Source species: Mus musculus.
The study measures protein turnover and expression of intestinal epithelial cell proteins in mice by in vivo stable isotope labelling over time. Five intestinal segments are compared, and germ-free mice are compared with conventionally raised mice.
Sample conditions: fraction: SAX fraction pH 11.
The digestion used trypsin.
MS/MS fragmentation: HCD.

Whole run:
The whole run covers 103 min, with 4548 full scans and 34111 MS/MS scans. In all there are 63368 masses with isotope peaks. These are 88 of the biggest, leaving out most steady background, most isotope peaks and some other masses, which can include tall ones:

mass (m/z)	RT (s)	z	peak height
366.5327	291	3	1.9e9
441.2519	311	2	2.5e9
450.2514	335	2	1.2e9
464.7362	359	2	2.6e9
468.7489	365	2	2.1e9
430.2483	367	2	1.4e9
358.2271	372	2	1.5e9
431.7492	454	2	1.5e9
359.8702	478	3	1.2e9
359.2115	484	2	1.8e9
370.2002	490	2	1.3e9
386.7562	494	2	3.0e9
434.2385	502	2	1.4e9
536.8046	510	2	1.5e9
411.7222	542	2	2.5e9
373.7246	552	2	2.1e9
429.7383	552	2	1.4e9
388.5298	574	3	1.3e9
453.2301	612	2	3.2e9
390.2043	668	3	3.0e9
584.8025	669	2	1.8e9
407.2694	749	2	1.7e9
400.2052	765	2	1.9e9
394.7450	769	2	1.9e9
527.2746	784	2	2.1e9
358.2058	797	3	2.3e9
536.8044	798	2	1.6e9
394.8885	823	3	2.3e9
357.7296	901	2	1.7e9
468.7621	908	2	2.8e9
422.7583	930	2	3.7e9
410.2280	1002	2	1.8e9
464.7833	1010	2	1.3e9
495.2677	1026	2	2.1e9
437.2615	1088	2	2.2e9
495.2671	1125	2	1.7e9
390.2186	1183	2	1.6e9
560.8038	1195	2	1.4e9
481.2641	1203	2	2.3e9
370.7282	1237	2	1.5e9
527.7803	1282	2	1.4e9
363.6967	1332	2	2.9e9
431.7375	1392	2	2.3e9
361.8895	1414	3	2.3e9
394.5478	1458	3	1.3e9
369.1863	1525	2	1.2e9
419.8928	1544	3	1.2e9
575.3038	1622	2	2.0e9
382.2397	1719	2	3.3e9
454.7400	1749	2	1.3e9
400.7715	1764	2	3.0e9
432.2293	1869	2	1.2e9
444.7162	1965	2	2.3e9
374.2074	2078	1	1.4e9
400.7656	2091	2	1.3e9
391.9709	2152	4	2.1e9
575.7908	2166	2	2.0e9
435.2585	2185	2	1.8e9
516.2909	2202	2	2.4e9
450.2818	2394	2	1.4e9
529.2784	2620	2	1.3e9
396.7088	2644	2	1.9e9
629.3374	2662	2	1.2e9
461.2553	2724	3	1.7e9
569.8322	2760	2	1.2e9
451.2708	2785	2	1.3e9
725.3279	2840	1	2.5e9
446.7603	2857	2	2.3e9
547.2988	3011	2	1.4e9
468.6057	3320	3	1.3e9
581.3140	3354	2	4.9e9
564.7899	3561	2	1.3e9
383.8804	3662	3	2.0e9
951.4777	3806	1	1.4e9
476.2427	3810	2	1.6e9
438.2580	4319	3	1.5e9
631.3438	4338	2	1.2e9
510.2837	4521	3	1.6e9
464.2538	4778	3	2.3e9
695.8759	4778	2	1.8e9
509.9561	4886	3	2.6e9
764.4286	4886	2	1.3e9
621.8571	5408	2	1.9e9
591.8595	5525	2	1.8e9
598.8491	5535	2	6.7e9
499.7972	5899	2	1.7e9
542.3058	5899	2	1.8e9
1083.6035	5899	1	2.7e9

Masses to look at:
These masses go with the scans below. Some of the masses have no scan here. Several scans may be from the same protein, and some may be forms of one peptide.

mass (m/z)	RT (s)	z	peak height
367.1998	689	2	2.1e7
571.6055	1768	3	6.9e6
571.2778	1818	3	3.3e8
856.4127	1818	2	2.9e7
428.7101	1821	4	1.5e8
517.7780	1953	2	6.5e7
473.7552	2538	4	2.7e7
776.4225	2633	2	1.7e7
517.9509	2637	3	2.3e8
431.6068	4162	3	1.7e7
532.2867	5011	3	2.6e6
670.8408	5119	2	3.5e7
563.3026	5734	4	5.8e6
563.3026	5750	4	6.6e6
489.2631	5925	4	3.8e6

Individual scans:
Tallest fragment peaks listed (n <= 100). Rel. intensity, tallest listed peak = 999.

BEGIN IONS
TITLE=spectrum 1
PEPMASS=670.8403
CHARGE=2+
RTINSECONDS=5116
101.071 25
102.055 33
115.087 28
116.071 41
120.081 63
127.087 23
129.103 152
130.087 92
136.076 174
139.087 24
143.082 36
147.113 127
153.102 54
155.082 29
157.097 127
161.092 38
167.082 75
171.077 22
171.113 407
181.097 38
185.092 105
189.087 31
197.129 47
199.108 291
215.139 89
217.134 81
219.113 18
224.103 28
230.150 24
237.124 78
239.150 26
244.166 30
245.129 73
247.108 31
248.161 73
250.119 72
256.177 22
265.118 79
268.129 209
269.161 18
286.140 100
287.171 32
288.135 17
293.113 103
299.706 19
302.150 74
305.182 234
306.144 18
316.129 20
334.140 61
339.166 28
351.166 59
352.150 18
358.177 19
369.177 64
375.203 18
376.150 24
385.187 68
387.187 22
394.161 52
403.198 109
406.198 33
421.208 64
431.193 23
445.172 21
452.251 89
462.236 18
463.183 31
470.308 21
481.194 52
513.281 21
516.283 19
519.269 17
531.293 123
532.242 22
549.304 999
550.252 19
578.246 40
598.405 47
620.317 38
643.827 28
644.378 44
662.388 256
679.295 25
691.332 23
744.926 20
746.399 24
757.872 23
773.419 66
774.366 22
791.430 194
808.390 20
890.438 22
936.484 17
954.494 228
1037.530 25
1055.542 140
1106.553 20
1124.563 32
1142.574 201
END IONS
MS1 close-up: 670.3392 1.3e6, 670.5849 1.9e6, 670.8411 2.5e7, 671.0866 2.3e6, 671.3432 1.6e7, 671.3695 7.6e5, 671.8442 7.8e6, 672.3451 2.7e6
Candidates: {"TPSTYELPFGTK": "confident, 99%"}
From: CMP-N-acetylneuraminate-beta-galactosamide-alpha-2,3-sialyltransferase 4 (St3gal4, Q91Y74)
Peak assignments:
Imm-E 102.055
Imm-F 120.081
y1-H2O 129.103
y1-NH3 130.087
Imm-Y 136.076
y1 147.113
PS-CO internal 157.097
ST-CO internal 161.092
PS-H2O internal 167.082
ST-H2O internal 171.077
a2 171.113
b2-H2O 181.097
PS internal 185.092
ST internal 189.087
b2 199.108
PF-CO internal 217.134
y2-H2O 230.150
TY-CO internal 237.124
PF internal 245.129
TY-H2O internal 247.108
y2 248.161
TY internal 265.118
b3-H2O 268.129
b3 286.140
y3-H2O 287.171
FGT-H2O internal 288.135
YE internal 293.113
PFG internal 302.150
y3 305.182
FGT internal 306.144
STY-H2O internal 334.140
STY internal 352.150
b4-H2O 369.177
TYE-H2O internal 376.150
b4 387.187
TYE internal 394.161
PFGT internal 403.198
YEL internal 406.198
y4 452.251
STYE internal 481.194
y9-H2O++ 519.269
y5-H2O 531.293
b5-H2O 532.242
y5 549.304
b5 550.252
PSTYE internal 578.246
y11++ 620.317
y6-H2O 644.378
y6 662.388
b6 679.295
PSTYEL internal 691.332
y7-H2O 773.419
b7-H2O 774.366
y7 791.430
y8-H2O 936.484
y8 954.494
y9-H2O 1037.530
y9 1055.542
y10-H2O 1124.563
y10 1142.574

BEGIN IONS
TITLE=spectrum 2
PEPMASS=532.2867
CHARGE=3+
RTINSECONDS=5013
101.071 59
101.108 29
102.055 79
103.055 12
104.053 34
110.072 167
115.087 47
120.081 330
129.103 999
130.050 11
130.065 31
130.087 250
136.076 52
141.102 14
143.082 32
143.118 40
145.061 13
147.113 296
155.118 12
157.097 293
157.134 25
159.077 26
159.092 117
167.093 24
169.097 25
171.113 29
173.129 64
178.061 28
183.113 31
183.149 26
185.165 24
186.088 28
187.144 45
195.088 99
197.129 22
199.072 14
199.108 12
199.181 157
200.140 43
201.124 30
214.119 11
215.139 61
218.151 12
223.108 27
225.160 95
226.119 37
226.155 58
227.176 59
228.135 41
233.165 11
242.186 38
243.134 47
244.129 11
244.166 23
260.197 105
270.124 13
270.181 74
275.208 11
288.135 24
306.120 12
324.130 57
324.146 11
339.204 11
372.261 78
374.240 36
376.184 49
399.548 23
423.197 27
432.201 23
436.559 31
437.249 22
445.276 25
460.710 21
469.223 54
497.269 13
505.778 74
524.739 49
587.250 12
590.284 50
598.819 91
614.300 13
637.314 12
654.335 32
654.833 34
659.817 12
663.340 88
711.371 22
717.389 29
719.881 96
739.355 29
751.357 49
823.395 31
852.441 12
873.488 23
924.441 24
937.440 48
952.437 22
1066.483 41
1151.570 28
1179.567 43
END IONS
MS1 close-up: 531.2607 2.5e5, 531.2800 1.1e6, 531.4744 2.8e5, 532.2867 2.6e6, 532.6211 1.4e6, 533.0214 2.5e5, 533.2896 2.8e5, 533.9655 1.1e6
Candidates: {"[+43.0058]-LLEWHRANSANLK": "fairly confident, 90%"}
From: Glucose-6-phosphate isomerase (Gpi, P06745)
Peak assignments:
Imm-K 101.108
Imm-E 102.055
Imm-H 110.072
a1 129.103
y1-NH3 130.087
y1 147.113
b1 157.097
SA internal 159.077
Imm-W 159.092
AN internal 186.088
NL-CO internal 200.140
LE-CO internal 215.139
NL internal 228.135
a2 242.186
LE internal 243.134
y2 260.197
b2 270.181
WH internal 324.146
y3 374.240
y10+++ 399.548
y8++ 437.249
y4 445.276
y9-NH3++ 497.269
y9++ 505.778
y10++ 598.819
y11-H2O++ 654.335
y11-H2O++ iso1 654.833
b11-NH3++ 659.817
y11++ 663.340
y12-NH3++ 711.371
y7 717.389
y12++ 719.881
y8 873.488

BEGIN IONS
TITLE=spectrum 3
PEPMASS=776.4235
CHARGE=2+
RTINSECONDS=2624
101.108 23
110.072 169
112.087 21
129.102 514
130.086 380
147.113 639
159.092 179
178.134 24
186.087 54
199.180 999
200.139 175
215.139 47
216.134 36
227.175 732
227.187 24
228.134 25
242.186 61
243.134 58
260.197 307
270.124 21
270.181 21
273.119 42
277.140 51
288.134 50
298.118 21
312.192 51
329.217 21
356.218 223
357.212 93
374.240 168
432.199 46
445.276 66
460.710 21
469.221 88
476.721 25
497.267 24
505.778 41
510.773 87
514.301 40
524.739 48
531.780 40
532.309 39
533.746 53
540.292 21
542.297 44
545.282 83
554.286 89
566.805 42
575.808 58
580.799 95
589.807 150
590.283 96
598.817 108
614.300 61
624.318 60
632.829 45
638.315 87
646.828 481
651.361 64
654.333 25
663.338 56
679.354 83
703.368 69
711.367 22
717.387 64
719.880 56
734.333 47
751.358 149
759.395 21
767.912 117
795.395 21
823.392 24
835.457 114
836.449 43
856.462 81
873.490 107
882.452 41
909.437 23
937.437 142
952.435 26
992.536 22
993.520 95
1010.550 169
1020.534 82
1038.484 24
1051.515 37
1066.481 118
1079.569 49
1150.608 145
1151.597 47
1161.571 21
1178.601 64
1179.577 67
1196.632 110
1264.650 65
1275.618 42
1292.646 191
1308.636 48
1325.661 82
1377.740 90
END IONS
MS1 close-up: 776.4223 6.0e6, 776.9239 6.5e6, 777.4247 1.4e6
Relative to scan 2, this peptide measures about 43.01 Da lighter. The peaks in common include scan 2's y3, y4, y7, y8, y9++, y10++, y11++ and y12++. Shifted by that mass: that scan's b2 to 227.175.
Candidates: {"LLEWHRANSANLK": "confident, 99%"}
From: Glucose-6-phosphate isomerase (Gpi, P06745)
Peak assignments:
Imm-K 101.108
Imm-H 110.072
Imm-R-NH3 112.087
y1-H2O 129.102
y1-NH3 130.086
y1 147.113
Imm-W 159.092
AN internal 186.087
a2 199.180
NL-CO internal 200.139
LE-CO internal 215.139
b2 227.175
NL internal 228.134
y2-H2O 242.186
LE internal 243.134
y2 260.197
ANS internal 273.119
b3 356.218
y3-NH3 357.212
y3 374.240
y4 445.276
y9-NH3++ 497.267
y9++ 505.778
b8++ 510.773
y5-H2O 514.301
y5 532.309
b4 542.297
b9-H2O++ 545.282
b9++ 554.286
b10-H2O++ 580.799
b10++ 589.807
y10++ 598.817
b11-NH3++ 638.315
b11++ 646.828
a5 651.361
y11-H2O++ 654.333
y11++ 663.338
b5 679.354
b12++ 703.368
y12-NH3++ 711.367
y7 717.387
y12++ 719.880
prec-NH3++ 767.912
b6 835.457
y8-NH3 856.462
y8 873.490
y9-H2O 992.536
y9-NH3 993.520
y9 1010.550
b8 1020.534
a10 1150.608
b10-NH3 1161.571
b10 1178.601
y10 1196.632
a11 1264.650
b11-NH3 1275.618
b11 1292.646
y11-NH3 1308.636
y11 1325.661

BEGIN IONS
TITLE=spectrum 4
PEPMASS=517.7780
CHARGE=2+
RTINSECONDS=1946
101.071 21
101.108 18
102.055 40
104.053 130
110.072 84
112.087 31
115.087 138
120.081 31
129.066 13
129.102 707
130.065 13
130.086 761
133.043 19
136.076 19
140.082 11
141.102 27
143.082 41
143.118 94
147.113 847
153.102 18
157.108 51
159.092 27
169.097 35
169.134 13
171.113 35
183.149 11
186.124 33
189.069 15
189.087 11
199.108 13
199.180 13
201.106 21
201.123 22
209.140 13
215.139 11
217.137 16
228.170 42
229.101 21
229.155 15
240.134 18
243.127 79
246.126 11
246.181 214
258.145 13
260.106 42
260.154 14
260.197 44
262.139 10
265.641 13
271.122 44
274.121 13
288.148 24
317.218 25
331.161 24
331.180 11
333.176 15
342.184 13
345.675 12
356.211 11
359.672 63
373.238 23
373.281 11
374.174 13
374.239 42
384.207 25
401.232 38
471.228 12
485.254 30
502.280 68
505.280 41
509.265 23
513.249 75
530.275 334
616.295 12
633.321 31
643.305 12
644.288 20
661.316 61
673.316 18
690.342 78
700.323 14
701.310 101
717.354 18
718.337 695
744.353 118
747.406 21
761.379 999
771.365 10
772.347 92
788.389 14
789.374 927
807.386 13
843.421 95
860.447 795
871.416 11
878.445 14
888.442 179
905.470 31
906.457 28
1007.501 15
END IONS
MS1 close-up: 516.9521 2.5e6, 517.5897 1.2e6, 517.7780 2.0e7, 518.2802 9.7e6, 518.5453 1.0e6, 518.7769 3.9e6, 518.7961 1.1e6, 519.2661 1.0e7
Candidates: {"RMLEMGAVK": "confident, 99%"}
From: CMP-N-acetylneuraminate-beta-galactosamide-alpha-2,3-sialyltransferase 4 (St3gal4, Q91Y74)
Peak assignments:
GA-CO internal 101.071
Imm-K 101.108
Imm-E 102.055
Imm-M 104.053
Imm-R-NH3 112.087
GA internal 129.066
y1-H2O 129.102
y1-NH3 130.086
AV-CO internal 143.118
y1 147.113
AV internal 171.113
MG internal 189.069
y2-H2O 228.170
y2-NH3 229.155
y2 246.181
MGA internal 260.106
a2 260.154
b4++ 265.641
b2-NH3 271.122
b2 288.148
y3 317.218
b5++ 331.161
b6++ 359.672
a3 373.238
MLE internal 374.174
y4 374.239
b3-NH3 384.207
b3 401.232
a4 502.280
y5 505.280
prec-NH3++ 509.265
b4-NH3 513.249
b4 530.275
a5 633.321
b5-H2O 643.305
b5-NH3 644.288
b5 661.316
a6 690.342
b6-H2O 700.323
b6-NH3 701.310
b6 718.337
y7 747.406
a7 761.379
b7-H2O 771.365
b7-NH3 772.347
b7 789.374
a8 860.447
b8-NH3 871.416
y8 878.445
b8 888.442

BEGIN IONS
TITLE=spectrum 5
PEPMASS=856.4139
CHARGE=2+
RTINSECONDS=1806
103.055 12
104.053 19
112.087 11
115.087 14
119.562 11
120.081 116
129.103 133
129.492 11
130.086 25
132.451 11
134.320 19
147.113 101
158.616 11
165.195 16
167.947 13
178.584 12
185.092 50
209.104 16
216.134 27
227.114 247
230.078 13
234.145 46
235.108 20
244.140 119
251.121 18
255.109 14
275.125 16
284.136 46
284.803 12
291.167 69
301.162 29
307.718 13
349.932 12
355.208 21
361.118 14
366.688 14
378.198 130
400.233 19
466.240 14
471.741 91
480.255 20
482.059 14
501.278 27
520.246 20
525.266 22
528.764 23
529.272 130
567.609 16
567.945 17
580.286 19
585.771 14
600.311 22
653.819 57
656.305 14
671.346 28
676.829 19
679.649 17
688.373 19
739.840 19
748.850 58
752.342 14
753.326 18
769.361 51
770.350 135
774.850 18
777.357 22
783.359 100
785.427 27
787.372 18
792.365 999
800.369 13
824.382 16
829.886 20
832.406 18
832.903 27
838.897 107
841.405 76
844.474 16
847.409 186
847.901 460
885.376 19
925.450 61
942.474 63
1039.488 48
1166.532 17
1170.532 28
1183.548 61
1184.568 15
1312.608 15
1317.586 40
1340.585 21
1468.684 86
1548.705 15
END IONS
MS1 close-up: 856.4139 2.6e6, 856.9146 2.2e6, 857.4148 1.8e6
Candidates: {"SRGVEAARDNMFSGSK": "confident, 99%"}
From: Glucose-6-phosphate isomerase (Gpi, P06745)
Peak assignments:
Imm-M 104.053
Imm-R-NH3 112.087
Imm-F 120.081
y1-H2O 129.103
y1-NH3 130.086
y1 147.113
y2-H2O 216.134
b2-NH3 227.114
DN internal 230.078
y2 234.145
FS internal 235.108
b2 244.140
b3-NH3 284.136
y3 291.167
b3 301.162
DNM internal 361.118
y4 378.198
b4 400.233
b9++ 471.741
a5 501.278
b10-NH3++ 520.246
y5 525.266
b10++ 528.764
b5 529.272
b11-NH3++ 585.771
b6 600.311
y6 656.305
b7 671.346
b14++ 739.840
y7-H2O 752.342
y7-NH3 753.326
y7 770.350
b15-NH3++ 774.850
b15++ 783.359
prec-H2O++ 847.409
prec-NH3++ 847.901
y8 885.376
b9-NH3 925.450
b9 942.474
b10-NH3 1039.488
y11-NH3 1166.532
b11-NH3 1170.532
y11 1183.548
y14 1468.684

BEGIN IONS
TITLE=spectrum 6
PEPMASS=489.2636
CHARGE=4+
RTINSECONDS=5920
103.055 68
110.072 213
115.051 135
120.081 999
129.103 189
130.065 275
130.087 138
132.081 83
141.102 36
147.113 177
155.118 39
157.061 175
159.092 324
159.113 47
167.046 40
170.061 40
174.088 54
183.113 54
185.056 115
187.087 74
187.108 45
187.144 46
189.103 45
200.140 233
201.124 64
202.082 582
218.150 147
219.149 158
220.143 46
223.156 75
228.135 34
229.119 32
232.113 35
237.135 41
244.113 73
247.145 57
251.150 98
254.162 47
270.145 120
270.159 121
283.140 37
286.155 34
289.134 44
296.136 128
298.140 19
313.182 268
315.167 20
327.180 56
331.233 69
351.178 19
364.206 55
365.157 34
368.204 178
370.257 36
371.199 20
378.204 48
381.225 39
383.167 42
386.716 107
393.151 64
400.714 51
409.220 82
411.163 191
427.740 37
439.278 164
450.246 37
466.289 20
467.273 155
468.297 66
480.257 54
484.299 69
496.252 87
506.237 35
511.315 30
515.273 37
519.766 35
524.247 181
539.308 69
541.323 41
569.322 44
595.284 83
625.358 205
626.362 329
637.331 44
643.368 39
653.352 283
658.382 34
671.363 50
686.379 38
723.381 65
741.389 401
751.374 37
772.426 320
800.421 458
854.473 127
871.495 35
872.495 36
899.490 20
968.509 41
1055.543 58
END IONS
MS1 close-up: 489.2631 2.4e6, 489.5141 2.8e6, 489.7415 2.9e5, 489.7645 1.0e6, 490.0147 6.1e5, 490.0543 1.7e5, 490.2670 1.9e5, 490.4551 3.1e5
Candidates: {"GGPRVWFVSNIDGTHIAK": "confident, 99%"}
From: Glucose-6-phosphate isomerase (Gpi, P06745)
Peak assignments:
Imm-H 110.072
b2 115.051
Imm-F 120.081
y1-H2O 129.103
y1-NH3 130.087
y1 147.113
Imm-W 159.092
VS-CO internal 159.113
SN-CO internal 174.088
VS internal 187.108
y2-H2O 200.140
y2-NH3 201.124
SN internal 202.082
y2 218.150
FV-CO internal 219.149
HI-CO internal 223.156
NI internal 228.135
ID internal 229.119
FV internal 247.145
HI internal 251.150
PR internal 254.162
VW internal 286.155
GTH internal 296.136
SNI internal 315.167
b6++ 327.180
y3 331.233
b4-NH3 351.178
b4 368.204
y7++ 371.199
b7++ 400.714
GTHI internal 409.220
DGTH internal 411.163
y8++ 427.740
a5 439.278
b8++ 450.246
b5 467.273
y4 468.297
y10-NH3++ 519.766
PRVW internal 539.308
a6 625.358
y6 626.362
b6 653.352
PRVWF internal 686.379
y7-H2O 723.381
y7 741.389
a7 772.426
b7 800.421
y8 854.473
a8 871.495
a8 iso1 872.495
b8 899.490
y9 968.509
y10 1055.543

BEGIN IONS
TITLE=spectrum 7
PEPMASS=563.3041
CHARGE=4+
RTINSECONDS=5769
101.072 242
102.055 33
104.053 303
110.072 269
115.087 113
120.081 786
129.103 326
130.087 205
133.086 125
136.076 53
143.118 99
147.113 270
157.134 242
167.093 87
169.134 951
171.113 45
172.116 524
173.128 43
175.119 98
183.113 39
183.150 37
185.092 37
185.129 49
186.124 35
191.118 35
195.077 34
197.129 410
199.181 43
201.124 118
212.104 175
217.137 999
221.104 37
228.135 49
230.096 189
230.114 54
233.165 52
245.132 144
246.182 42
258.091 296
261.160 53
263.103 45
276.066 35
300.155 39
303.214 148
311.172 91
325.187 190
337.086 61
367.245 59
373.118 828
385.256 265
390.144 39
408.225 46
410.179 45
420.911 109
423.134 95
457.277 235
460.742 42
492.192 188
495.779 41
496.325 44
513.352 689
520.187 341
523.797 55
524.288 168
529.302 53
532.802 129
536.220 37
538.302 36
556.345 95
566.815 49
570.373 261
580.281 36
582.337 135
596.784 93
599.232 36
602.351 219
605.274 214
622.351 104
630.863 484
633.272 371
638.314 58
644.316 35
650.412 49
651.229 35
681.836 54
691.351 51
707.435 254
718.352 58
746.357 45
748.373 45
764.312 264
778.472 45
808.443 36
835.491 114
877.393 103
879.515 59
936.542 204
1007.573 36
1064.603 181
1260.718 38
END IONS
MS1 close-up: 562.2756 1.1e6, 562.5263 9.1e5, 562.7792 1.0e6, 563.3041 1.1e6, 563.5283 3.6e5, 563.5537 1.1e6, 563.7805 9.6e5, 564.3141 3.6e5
Candidates: {"MIPC[+57.0215]DFLIPVQTQH[+57.0215]PIRK": "leaning, 70%"}
From: Glucose-6-phosphate isomerase (Gpi, P06745), if the peptide is right
Peak assignments:
Imm-Q 101.072
Imm-M 104.053
Imm-H 110.072
Imm-F 120.081
y1-H2O 129.103
y1-NH3 130.087
y1 147.113
a2 217.137
b2 245.132
y2 303.214
PVQ internal 325.187
PIR internal 367.245
PC[+57.0215]D internal 373.118
y10+++ 420.911
C[+57.0215]DF internal 423.134
y4-NH3 496.325
y4 513.352
PC[+57.0215]DF internal 520.187
y8-H2O++ 523.797
y8-NH3++ 524.288
y8++ 532.802
C[+57.0215]DFL internal 536.220
y9++ 582.337
b5-H2O 599.232
y10-NH3++ 622.351
y10++ 630.863
PC[+57.0215]DFL internal 633.272
y5 707.435
PC[+57.0215]DFLI internal 746.357
PVQTQH[+57.0215] internal 748.373
b6 764.312
y6 835.491
b7 877.393
y7 936.542
y8 1064.603
y10 1260.718

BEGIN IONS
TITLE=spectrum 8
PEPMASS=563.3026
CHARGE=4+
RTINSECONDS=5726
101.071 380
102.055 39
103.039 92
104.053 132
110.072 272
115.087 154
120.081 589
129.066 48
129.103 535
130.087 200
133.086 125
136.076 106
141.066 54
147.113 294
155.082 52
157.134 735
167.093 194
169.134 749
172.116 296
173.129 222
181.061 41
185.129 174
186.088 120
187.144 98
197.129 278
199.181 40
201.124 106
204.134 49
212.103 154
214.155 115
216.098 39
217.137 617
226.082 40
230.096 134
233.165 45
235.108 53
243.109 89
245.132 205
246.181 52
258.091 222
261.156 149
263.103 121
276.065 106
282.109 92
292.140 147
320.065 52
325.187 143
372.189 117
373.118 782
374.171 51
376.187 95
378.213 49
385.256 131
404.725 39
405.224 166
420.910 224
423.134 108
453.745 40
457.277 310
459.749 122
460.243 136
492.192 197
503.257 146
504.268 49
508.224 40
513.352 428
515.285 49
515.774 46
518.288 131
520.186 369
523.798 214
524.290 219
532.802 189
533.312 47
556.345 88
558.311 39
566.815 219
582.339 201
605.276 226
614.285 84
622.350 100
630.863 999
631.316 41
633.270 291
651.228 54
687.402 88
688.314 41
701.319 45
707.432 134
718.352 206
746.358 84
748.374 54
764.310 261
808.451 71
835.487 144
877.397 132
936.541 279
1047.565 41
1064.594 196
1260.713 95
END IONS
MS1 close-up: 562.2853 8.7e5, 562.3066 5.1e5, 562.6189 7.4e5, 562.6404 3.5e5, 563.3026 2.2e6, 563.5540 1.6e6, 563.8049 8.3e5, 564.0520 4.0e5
Candidates: {"MIPC[+57.0215]DFLIPVQTQH[+57.0215]PIRK": "fairly confident, 90%"}
From: Glucose-6-phosphate isomerase (Gpi, P06745)
Peak assignments:
Imm-Q 101.071
Imm-M 104.053
Imm-H 110.072
Imm-F 120.081
y1-H2O 129.103
y1-NH3 130.087
y1 147.113
a2 217.137
b2 245.132
PVQ internal 325.187
PC[+57.0215]D internal 373.118
DFL internal 376.187
H[+57.0215]PI internal 405.224
y10+++ 420.910
C[+57.0215]DF internal 423.134
y4 513.352
PC[+57.0215]DF internal 520.186
y8-H2O++ 523.798
y8-NH3++ 524.290
y8++ 532.802
y9++ 582.339
y10-NH3++ 622.350
y10++ 630.863
PC[+57.0215]DFL internal 633.270
y11++ 687.402
y5 707.432
PC[+57.0215]DFLI internal 746.358
PVQTQH[+57.0215] internal 748.374
b6 764.310
y6 835.487
b7 877.397
y7 936.541
y8-NH3 1047.565
y8 1064.594
y10 1260.713

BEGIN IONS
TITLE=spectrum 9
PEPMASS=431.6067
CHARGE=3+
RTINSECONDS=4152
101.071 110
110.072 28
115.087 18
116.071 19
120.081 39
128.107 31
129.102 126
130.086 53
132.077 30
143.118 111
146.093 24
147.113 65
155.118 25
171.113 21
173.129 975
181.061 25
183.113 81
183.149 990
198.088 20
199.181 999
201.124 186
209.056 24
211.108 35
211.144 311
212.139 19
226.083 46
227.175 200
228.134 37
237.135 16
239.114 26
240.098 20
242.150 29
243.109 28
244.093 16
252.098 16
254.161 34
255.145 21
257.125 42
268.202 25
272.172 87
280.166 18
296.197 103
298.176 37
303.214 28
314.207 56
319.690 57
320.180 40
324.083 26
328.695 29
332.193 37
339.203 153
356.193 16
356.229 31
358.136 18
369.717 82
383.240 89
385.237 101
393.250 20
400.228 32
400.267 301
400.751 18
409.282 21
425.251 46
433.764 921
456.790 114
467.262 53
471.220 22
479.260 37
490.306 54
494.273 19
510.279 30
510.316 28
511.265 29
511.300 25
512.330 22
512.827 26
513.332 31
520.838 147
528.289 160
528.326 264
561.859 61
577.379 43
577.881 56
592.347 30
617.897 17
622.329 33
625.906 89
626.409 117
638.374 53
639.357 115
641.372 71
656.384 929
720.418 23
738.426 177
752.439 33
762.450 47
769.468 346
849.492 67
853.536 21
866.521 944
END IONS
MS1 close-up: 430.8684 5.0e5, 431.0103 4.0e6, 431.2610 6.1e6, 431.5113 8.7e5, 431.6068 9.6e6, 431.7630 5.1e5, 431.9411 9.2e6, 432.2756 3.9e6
Candidates: {"LLSLPIQQPRK": "confident, 99%"}
From: CMP-N-acetylneuraminate-beta-galactosamide-alpha-2,3-sialyltransferase 4 (St3gal4, Q91Y74)
Peak assignments:
Imm-Q 101.071
y1-H2O 129.102
y1-NH3 130.086
y1 147.113
LS-CO internal 173.129
LS-H2O internal 183.113
LP-CO internal 183.149
a2 199.181
LS internal 201.124
LP internal 211.144
b2 227.175
IQ internal 242.150
PR internal 254.161
QQ internal 257.125
SLP-H2O internal 280.166
b3-H2O 296.197
SLP internal 298.176
y2 303.214
b3 314.207
y5-NH3++ 320.180
y5++ 328.695
PIQ internal 339.203
y3-NH3 383.240
y6++ 385.237
y3 400.267
b4-H2O 409.282
y7-NH3++ 425.251
y7++ 433.764
PIQQ internal 467.262
y8++ 490.306
QQPR internal 510.279
y4-H2O 510.316
y4-NH3 511.300
y4 528.326
y5-NH3 639.357
y5 656.384
PIQQPR internal 720.418
y6-NH3 752.439
y6 769.468
y7-NH3 849.492
y7 866.521

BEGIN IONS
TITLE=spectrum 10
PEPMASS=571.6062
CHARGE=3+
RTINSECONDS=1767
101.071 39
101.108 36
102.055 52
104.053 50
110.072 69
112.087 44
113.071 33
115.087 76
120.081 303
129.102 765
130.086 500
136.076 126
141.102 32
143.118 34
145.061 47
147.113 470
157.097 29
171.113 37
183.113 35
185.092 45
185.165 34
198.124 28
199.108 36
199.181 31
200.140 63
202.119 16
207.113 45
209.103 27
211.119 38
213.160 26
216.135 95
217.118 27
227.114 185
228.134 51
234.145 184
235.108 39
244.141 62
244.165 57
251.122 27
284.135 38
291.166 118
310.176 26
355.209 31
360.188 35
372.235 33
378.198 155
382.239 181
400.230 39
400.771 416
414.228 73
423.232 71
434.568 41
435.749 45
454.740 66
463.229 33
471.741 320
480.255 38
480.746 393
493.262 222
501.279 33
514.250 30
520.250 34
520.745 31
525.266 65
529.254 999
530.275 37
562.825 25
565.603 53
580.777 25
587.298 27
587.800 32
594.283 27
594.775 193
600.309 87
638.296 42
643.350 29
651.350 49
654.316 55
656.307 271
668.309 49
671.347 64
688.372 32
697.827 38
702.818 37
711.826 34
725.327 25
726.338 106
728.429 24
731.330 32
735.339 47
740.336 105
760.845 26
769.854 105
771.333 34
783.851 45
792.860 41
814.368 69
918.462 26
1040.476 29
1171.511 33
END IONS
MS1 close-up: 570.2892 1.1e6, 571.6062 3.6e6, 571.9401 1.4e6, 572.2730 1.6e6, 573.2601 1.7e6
Relative to scan 5, the neutral mass is about 0.98 Da heavier. The peaks in common include that scan's b7, b9++, y1, y2, y3, y4, y5 and y6. Moved by the same mass, divided by the ion's charge: that scan's b10++ to 529.254, b14++ to 740.336, b15++ to 783.851, y7 to 771.333.
Candidates: {"SRGVEAARDN[+0.9840]MFSGSK": "confident, 99%"}
From: Glucose-6-phosphate isomerase (Gpi, P06745)
Peak assignments:
Imm-K 101.108
Imm-E 102.055
Imm-M 104.053
Imm-R-NH3 112.087
Imm-F 120.081
y1-H2O 129.102
y1-NH3 130.086
SG internal 145.061
y1 147.113
GV internal 157.097
FS-CO internal 207.113
y2-H2O 216.135
y2-NH3 217.118
b2-NH3 227.114
y2 234.145
FS internal 235.108
b2 244.141
b3-NH3 284.135
y3 291.166
y4-H2O 360.188
a4 372.235
y4 378.198
b4 400.230
b8++ 414.228
b9-NH3++ 463.229
b9++ 471.741
b10-H2O++ 520.250
b10-NH3++ 520.745
y5 525.266
b10++ 529.254
prec-H2O+++ 565.603
b11++ 594.775
b6 600.309
y6-H2O 638.296
a7 643.350
b7-NH3 654.316
y6 656.307
b12++ 668.309
b7 671.347
y13-H2O++ 697.827
b13-H2O++ 702.818
b13++ 711.826
y14-H2O++ 726.338
b14-H2O++ 731.330
y14++ 735.339
b14++ 740.336
y7 771.333
b15++ 783.851
b10-NH3 1040.476
b11-NH3 1171.511

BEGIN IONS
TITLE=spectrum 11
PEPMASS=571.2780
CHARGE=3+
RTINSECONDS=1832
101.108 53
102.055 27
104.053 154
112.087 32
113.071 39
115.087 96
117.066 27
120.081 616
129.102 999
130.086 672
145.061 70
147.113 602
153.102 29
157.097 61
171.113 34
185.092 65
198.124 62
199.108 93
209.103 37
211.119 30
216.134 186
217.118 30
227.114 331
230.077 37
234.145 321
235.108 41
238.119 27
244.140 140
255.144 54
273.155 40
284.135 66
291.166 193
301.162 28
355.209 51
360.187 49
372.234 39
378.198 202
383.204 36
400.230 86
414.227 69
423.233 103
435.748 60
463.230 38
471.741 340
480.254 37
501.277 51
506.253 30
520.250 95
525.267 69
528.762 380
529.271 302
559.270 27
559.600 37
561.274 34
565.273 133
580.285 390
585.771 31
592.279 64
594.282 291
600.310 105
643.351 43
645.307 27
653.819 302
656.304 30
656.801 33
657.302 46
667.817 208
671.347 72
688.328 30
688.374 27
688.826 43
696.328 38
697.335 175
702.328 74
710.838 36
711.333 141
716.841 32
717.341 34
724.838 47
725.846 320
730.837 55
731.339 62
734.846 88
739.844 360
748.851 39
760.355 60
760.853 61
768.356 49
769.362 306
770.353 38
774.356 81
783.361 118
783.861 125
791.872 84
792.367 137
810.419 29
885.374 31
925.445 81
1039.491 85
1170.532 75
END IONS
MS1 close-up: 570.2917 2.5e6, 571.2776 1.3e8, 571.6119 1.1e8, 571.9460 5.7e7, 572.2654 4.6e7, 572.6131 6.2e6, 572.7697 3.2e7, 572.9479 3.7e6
The same neutral mass as scan 5, at another charge and at about the same time. The peaks in common include that scan's y1, y2, y3, y4, y5, y6, y7 and y8.
Candidates: {"SRGVEAARDNMFSGSK": "confident, 99%"}
From: Glucose-6-phosphate isomerase (Gpi, P06745)
Peak assignments:
Imm-K 101.108
Imm-E 102.055
Imm-M 104.053
Imm-R-NH3 112.087
SG-CO internal 117.066
Imm-F 120.081
y1-H2O 129.102
y1-NH3 130.086
SG internal 145.061
y1 147.113
GV internal 157.097
y2-H2O 216.134
y2-NH3 217.118
b2-NH3 227.114
DN internal 230.077
y2 234.145
FS internal 235.108
b2 244.140
y3-H2O 273.155
b3-NH3 284.135
y3 291.166
b3 301.162
y4-H2O 360.187
a4 372.234
y4 378.198
b4-NH3 383.204
b4 400.230
b8++ 414.227
b9-NH3++ 463.230
b9++ 471.741
a5 501.277
b10-NH3++ 520.250
y5 525.267
b10++ 528.762
b5 529.271
prec-H2O+++ 565.273
b11-NH3++ 585.771
y11++ 592.279
b11++ 594.282
b6 600.310
a7 643.351
y6 656.304
y12++ 656.801
y12++ iso1 657.302
b12++ 667.817
b7 671.347
y13-H2O++ 697.335
b13-H2O++ 702.328
b13++ 711.333
y14-H2O++ 725.846
b14-H2O++ 730.837
b14-H2O++ iso1 731.339
y14++ 734.846
b14++ 739.844
y7 770.353
b15-H2O++ 774.356
b15++ 783.361
b15++ iso1 783.861
b8-NH3 810.419
y8 885.374
b9-NH3 925.445
b10-NH3 1039.491
b11-NH3 1170.532

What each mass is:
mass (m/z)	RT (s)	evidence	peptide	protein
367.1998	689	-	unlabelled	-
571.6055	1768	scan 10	SRGVEAARDN[+0.9840]MFSGSK	Gpi
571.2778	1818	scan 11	SRGVEAARDNMFSGSK	Gpi
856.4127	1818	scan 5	SRGVEAARDNMFSGSK	Gpi
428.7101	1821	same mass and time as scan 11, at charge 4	SRGVEAARDNMFSGSK	Gpi
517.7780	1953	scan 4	RMLEMGAVK	St3gal4
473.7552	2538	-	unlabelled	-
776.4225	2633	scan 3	LLEWHRANSANLK	Gpi
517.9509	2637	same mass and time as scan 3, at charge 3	LLEWHRANSANLK	Gpi
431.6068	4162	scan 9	LLSLPIQQPRK	St3gal4
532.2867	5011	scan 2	[+43.0058]-LLEWHRANSANLK	Gpi
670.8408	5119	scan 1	TPSTYELPFGTK	St3gal4
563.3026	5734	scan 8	MIPC[+57.0215]DFLIPVQTQH[+57.0215]PIRK	Gpi
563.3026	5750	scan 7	MIPC[+57.0215]DFLIPVQTQH[+57.0215]PIRK (uncertain)	Gpi, if the peptide is right
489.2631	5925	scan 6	GGPRVWFVSNIDGTHIAK	Gpi

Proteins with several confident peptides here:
- Scans 1, 4 and 9: 3 peptides of CMP-N-acetylneuraminate-beta-galactosamide-alpha-2,3-sialyltransferase 4 (St3gal4, Q91Y74). These scans cover residues 80-91, 244-254 and 320-328 of its 333 residues.
- Scans 2, 3, 5, 6, 8, 10 and 11: 4 peptides of Glucose-6-phosphate isomerase (Gpi, P06745). These scans cover residues 13-25, 74-89, 177-194 and 401-418 of its 558 residues. Scan 7 may belong here too.